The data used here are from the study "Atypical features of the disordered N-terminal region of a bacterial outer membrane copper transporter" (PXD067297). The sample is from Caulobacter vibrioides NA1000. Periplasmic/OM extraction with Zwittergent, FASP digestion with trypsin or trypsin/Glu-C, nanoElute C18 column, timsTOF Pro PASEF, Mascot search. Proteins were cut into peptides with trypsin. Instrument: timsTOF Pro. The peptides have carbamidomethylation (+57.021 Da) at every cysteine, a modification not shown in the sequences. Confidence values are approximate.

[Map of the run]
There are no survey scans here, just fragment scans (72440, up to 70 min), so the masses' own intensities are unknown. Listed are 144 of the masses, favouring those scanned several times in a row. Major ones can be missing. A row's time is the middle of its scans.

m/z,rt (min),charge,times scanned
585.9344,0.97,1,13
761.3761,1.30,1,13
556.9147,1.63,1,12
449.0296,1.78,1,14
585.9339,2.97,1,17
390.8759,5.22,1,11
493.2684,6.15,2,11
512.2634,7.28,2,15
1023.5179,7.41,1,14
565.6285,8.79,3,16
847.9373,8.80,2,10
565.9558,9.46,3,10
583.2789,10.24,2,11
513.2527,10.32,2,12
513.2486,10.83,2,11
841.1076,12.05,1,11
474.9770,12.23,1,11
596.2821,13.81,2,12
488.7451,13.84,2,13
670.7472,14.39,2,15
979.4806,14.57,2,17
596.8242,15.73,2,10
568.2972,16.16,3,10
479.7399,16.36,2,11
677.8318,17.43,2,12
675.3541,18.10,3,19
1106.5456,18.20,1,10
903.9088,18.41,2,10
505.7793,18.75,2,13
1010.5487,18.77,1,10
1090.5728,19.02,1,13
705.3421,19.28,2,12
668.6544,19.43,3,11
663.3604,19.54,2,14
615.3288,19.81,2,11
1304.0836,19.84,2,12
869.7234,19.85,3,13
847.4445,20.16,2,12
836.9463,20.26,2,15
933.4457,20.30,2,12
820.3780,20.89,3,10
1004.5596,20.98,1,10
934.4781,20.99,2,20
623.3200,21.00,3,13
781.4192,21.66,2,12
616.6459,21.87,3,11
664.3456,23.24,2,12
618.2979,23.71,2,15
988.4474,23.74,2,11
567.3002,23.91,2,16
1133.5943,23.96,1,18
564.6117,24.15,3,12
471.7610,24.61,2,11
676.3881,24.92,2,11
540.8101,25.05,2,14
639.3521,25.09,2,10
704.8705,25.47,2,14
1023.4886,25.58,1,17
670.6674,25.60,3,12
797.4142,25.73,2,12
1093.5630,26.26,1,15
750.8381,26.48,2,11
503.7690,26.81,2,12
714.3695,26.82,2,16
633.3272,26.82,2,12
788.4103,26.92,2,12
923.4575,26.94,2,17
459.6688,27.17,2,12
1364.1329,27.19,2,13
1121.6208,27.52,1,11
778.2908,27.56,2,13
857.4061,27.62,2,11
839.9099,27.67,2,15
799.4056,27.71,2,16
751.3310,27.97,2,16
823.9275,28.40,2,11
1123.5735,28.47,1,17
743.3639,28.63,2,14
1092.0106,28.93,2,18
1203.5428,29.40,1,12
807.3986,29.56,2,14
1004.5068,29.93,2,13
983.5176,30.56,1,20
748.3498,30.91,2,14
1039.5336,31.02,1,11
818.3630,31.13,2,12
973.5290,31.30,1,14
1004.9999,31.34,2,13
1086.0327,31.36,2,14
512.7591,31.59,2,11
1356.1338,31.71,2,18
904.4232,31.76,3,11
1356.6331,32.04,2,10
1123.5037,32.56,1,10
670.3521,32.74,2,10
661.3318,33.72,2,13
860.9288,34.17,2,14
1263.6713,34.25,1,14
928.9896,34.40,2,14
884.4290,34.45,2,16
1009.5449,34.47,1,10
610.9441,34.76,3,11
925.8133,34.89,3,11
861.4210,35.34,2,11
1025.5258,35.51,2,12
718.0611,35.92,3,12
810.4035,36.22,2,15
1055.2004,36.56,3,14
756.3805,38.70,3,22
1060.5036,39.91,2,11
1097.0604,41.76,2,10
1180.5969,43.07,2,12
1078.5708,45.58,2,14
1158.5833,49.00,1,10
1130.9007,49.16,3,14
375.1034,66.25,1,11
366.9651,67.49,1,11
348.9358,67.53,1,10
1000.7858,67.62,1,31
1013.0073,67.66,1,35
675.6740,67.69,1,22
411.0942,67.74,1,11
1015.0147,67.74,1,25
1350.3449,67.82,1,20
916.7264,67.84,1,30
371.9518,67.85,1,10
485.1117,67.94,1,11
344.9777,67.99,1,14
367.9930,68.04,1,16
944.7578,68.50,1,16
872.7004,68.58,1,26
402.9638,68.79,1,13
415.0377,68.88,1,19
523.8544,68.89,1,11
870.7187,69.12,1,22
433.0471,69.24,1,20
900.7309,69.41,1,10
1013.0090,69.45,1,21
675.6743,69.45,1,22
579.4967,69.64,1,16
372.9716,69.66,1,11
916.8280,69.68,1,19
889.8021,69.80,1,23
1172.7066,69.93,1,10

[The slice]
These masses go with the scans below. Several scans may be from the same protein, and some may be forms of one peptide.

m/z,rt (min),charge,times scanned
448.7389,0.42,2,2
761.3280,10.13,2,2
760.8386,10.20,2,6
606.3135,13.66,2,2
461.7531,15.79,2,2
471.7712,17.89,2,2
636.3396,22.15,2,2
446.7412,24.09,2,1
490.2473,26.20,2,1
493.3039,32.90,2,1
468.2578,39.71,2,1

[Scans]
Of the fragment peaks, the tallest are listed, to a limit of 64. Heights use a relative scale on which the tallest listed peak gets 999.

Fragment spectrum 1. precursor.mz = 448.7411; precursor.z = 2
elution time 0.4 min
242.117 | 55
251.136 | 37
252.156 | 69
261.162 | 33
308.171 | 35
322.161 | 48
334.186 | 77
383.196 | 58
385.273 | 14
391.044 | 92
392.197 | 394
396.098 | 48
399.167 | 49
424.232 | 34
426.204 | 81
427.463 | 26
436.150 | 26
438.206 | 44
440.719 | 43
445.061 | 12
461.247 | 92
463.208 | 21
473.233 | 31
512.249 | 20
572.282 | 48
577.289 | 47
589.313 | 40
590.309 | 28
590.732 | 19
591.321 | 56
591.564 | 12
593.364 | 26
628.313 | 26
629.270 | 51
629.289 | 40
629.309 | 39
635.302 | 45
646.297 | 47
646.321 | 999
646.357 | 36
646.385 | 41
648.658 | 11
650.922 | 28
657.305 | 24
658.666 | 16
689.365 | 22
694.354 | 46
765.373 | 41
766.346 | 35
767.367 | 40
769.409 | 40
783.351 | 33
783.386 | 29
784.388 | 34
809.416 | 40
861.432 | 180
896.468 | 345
Explained peaks: 646.321 y7, 392.197 y8++, 896.468 precursor, 461.247 y5, 383.196 y8-H2O++, 572.282 y6-NH3, 765.373 y8-H2O, 589.313 y6, 308.171 b3, 783.386 y8, 628.313 y7-H2O
Best candidate: LHGQGTAGR (confidence 0.90)

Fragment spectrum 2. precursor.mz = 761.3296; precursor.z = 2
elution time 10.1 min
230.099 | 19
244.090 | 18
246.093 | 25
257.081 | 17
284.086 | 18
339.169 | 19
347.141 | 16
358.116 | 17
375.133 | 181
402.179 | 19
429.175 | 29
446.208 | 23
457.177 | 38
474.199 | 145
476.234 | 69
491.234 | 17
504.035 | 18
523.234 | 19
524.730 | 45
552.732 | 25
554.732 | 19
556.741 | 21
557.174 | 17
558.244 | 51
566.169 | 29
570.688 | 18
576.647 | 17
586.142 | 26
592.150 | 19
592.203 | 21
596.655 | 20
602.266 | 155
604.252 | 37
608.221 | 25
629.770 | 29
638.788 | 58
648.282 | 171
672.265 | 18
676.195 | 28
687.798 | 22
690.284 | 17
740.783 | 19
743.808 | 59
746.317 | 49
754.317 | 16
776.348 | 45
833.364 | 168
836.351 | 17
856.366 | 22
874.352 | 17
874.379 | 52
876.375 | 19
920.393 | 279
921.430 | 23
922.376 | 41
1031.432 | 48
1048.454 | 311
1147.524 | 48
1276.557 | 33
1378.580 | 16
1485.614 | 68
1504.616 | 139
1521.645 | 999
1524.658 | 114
Explained peaks: 1521.645 precursor, 1048.454 y10, 920.393 y9, 375.133 b3, 648.282 y6, 833.364 y8, 602.266 b5, 474.199 b4, 476.234 y4, 638.788 y12++, 874.379 b8, 746.317 b7, 1147.524 y11, 1031.432 y10-NH3, 524.730 y10++, 776.348 y7, 457.177 b4-NH3, 1276.557 y12, 629.770 y12-H2O++, 246.093 b2, 446.208 a4, 856.366 b8-H2O, 672.265 b6-NH3, 347.141 a3
Best candidate: MNEVQSGQN[+0.9840]GEEAK (confidence 0.95)

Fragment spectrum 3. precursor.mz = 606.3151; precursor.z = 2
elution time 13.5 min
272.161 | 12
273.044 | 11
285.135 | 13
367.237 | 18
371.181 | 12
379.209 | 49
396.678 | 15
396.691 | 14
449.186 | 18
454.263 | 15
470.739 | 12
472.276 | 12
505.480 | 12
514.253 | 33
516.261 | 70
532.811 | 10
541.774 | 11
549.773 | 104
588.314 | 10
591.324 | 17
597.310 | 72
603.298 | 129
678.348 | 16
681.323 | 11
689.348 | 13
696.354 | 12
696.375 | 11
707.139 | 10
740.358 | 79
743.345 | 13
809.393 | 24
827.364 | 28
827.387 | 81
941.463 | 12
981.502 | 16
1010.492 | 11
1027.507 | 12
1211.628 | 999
Explained peaks: 1211.628 precursor, 603.298 y5, 549.773 y10++, 827.387 y7, 740.358 y6, 597.310 precursor-H2O++, 516.261 y4, 379.209 y3, 514.253 y9++, 809.393 y7-H2O, 367.237 b4-H2O, 449.186 internal SHSH, 591.324 b6-H2O, 678.348 b7-H2O, 454.263 b5-H2O, 472.276 b5, 1027.507 y9, 470.739 y8++, 272.161 b3, 696.375 b7, 1010.492 y9-NH3
Best candidate: IASISHSHFGR (confidence 0.99)

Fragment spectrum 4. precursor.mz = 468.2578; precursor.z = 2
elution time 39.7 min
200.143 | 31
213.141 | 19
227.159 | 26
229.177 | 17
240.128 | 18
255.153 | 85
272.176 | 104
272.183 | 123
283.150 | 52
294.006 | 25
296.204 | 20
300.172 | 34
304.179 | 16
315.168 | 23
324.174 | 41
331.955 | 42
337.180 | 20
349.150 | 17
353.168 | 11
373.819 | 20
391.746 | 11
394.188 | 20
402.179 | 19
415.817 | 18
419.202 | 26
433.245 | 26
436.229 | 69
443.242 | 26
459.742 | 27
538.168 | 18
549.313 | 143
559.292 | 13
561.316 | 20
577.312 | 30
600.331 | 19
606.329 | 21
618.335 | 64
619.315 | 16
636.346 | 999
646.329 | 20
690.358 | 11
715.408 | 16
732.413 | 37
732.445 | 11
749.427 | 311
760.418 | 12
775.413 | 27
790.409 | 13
Explained peaks: 636.346 y6, 749.427 y7, 549.313 y5, 272.176 a2, 436.229 y4, 618.335 y6-H2O, 300.172 b2, 459.742 precursor-NH3++, 419.202 y4-NH3, 619.315 y6-NH3
Best candidate: WLSIGGFR (confidence 0.99)

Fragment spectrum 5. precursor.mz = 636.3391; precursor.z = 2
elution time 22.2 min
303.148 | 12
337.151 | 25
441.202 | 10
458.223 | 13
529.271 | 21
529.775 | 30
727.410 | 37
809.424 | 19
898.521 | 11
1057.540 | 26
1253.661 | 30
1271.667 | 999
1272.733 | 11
Explained peaks: 1271.667 precursor, 458.223 b5, 441.202 y4-NH3
Best candidate: [+42.0106]-TLSGGLSRPGER (confidence 0.60)

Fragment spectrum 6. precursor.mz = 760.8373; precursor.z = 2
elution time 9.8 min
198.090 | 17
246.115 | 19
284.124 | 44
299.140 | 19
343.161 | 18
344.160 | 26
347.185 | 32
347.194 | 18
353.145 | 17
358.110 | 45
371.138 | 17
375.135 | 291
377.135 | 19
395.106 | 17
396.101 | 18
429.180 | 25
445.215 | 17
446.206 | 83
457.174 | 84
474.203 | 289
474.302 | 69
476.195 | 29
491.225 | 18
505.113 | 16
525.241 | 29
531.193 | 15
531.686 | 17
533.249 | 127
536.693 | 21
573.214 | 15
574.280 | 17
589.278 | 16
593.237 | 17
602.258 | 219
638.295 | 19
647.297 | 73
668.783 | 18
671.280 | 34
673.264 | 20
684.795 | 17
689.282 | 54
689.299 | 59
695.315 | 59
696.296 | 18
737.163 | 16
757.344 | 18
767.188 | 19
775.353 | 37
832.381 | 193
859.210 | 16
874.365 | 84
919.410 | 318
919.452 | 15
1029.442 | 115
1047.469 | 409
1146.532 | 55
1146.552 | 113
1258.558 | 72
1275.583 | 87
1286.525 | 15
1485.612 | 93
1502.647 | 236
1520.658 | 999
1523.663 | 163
Against scan 2, the neutral mass is about 0.98 Da lighter. The peaks in common include scan 2's b3, b4, b5 and b8. Shifted by that mass: scan 2's y6 to 647.297, y7 to 775.353, y8 to 832.381, y9 to 919.410, y10 to 1047.469.
Explained peaks: 1520.658 precursor, 1047.469 y10, 919.410 y9, 375.135 b3, 474.203 b4, 602.258 b5, 832.381 y8, 533.249 y5, 1029.442 y10-H2O, 1275.583 y12, 457.174 b4-NH3, 874.365 b8, 446.206 a4, 647.297 y6, 1258.558 y12-NH3, 695.315 y13++, 689.299 b6, 1146.532 y11, 358.110 b3-NH3, 775.353 y7, 671.280 b6-H2O, 638.295 y12++, 347.194 y3, 343.161 internal NEV, 757.344 y7-H2O
Best candidate: MNEVQSGQNGEEAK (confidence 0.99)

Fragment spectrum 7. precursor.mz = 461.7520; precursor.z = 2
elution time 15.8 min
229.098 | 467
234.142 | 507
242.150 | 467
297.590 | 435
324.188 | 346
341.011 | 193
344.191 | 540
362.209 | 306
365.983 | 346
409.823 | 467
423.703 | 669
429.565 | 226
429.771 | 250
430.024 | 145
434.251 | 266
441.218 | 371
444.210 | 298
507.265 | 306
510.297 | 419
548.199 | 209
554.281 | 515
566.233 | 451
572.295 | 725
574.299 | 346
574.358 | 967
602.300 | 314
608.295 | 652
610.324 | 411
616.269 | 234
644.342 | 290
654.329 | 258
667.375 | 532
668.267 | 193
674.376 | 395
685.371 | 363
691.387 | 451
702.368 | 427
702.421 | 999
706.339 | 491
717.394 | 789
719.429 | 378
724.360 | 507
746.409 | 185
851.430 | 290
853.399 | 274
Explained peaks: 702.421 y6, 574.358 y5, 344.191 y3-H2O, 234.142 y2, 362.209 y3
Best candidate: GYQIVQSK (confidence 0.95)

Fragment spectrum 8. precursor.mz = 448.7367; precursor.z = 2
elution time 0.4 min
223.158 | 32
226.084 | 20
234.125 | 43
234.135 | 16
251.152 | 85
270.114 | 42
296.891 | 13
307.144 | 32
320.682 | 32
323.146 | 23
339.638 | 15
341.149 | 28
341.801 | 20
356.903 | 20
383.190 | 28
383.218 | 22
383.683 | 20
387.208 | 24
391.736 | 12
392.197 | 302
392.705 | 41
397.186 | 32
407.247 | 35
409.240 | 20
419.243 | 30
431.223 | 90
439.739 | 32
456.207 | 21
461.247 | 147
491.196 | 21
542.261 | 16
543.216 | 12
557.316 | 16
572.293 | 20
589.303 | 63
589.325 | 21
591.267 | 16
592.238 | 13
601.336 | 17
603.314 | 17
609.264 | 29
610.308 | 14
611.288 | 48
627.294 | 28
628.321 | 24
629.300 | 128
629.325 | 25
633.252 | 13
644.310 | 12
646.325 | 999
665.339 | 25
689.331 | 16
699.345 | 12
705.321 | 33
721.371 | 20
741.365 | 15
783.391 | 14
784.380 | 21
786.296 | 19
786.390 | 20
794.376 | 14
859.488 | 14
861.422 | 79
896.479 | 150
Same precursor as scan 1 and at about the same time. The peaks in common include that scan's y5, y6, y7, y8 and y8++.
Explained peaks: 646.325 y7, 392.197 y8++, 461.247 y5, 629.300 y7-NH3, 251.152 b2, 589.303 y6, 705.321 b8-NH3, 223.158 a2, 439.739 precursor-H2O++, 383.190 y8-H2O++, 665.339 b7, 628.321 y7-H2O, 323.146 internal HGQ, 383.683 y8-NH3++, 783.391 y8
Best candidate: LHGQGTAGR (confidence 0.99)

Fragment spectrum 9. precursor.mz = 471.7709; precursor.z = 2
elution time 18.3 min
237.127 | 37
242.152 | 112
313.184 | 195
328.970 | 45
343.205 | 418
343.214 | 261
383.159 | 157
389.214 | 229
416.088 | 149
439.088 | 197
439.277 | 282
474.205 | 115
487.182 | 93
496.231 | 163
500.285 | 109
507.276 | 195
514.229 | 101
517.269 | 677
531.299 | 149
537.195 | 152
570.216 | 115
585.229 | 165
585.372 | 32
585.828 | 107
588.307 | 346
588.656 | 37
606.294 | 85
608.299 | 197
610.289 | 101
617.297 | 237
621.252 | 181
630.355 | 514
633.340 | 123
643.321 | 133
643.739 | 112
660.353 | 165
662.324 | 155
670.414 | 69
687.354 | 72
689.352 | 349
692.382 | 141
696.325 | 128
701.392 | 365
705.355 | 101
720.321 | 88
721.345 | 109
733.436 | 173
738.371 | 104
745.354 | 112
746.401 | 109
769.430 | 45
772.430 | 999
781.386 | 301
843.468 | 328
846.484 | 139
Explained peaks: 772.430 y7, 517.269 y4, 630.355 y5, 701.392 y6, 843.468 y8, 389.214 y3, 313.184 b4, 242.152 b3
Best candidate: VAAAIQVDR (confidence 0.99)

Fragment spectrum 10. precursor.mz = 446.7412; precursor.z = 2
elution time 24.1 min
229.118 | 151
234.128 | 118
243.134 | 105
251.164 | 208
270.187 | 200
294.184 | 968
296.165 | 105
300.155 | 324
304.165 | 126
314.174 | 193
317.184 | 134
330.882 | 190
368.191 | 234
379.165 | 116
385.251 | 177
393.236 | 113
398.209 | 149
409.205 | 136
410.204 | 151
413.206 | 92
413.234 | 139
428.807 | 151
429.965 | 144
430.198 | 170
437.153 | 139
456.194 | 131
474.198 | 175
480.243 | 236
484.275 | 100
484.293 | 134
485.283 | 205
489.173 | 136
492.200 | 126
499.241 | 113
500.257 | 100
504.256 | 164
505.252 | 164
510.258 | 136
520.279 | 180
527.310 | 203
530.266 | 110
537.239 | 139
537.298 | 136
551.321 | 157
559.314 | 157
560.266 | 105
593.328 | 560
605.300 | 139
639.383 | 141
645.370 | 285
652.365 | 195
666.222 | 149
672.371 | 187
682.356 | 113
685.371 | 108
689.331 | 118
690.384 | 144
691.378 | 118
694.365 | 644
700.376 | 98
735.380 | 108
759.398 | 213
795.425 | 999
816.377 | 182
Explained peaks: 795.425 y7, 294.184 y2, 694.365 y6, 593.328 y5, 300.155 b3, 480.243 y4, 398.209 y7++, 413.234 b4, 409.205 y3, 484.275 b5
Best candidate: PTTLADFK (confidence 0.99)

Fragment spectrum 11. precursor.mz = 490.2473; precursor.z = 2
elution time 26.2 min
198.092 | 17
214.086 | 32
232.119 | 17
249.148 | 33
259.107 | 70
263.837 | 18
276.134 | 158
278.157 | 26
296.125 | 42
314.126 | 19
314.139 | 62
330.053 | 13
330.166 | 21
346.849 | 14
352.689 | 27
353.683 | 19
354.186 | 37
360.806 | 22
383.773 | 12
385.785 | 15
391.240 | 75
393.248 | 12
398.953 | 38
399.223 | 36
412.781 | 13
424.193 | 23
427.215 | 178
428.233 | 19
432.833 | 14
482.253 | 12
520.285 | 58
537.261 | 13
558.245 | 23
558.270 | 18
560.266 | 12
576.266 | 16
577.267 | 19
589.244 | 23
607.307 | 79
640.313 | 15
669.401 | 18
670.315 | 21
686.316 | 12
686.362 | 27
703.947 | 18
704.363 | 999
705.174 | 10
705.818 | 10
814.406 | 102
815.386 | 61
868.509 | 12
Explained peaks: 704.363 y6, 276.134 b2, 814.406 y7-H2O, 607.307 y5, 391.240 y3, 259.107 b2-NH3, 314.139 internal PSE, 815.386 b7-H2O, 520.285 y4, 296.125 internal PSE-H2O, 686.362 y6-H2O, 352.689 y6++, 278.157 y2, 330.166 internal SEI
Best candidate: FQPSEIMK (confidence 0.99)

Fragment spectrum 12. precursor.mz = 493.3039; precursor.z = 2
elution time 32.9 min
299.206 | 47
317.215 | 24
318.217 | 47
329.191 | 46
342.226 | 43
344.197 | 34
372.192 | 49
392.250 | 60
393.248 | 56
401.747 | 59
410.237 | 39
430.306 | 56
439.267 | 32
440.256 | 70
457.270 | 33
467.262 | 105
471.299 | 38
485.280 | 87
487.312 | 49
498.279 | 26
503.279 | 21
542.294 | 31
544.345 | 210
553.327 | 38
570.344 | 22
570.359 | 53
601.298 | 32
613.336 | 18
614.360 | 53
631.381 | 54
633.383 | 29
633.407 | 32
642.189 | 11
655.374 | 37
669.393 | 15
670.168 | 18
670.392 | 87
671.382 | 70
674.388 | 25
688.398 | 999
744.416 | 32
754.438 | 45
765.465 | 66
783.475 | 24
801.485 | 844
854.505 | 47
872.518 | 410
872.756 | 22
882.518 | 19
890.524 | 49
Explained peaks: 688.398 y8, 801.485 y9, 872.518 y10, 544.345 y6, 670.392 y8-H2O, 671.382 y8-NH3, 430.306 y4, 631.381 y7, 614.360 y7-NH3, 299.206 y3-H2O, 854.505 y10-H2O, 317.215 y3, 783.475 y9-H2O, 669.393 b8
Best candidate: IALGSGGLLGK (confidence 0.99)

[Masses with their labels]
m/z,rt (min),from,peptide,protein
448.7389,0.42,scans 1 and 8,LHGQGTAGR,hfsA
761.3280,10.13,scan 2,MNEVQSGQN[+0.9840]GEEAK,Thiol:disulfide interchange protein tlpA (A0A0H3CAB2)
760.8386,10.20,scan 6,MNEVQSGQNGEEAK,Thiol:disulfide interchange protein tlpA (A0A0H3CAB2)
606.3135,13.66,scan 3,IASISHSHFGR,rodA
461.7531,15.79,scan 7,GYQIVQSK,rodA
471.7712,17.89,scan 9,VAAAIQVDR,Uncharacterized protein (A0A0H3C4U1)
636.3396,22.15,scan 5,[+42.0106]-TLSGGLSRPGER (uncertain),"rodA, if the peptide is right"
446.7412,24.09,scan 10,PTTLADFK,Thiol:disulfide interchange protein tlpA (A0A0H3CAB2)
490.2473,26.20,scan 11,FQPSEIMK,rodA
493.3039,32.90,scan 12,IALGSGGLLGK,rodA
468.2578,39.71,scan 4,WLSIGGFR,rodA

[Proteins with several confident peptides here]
- Scans 2, 6 and 10: 2 peptides of Thiol:disulfide interchange protein tlpA (CCNA_02293, A0A0H3CAB2). These scans cover residues 1-14 and 83-90 of its 210 residues.
- Scans 3, 4, 7, 11 and 12: 5 peptides of Peptidoglycan glycosyltransferase MrdB (rodA, A0A0H3C9W3). These scans cover residues 110-125, 235-253 and 304-314 of its 385 residues. Scan 5 may belong here too.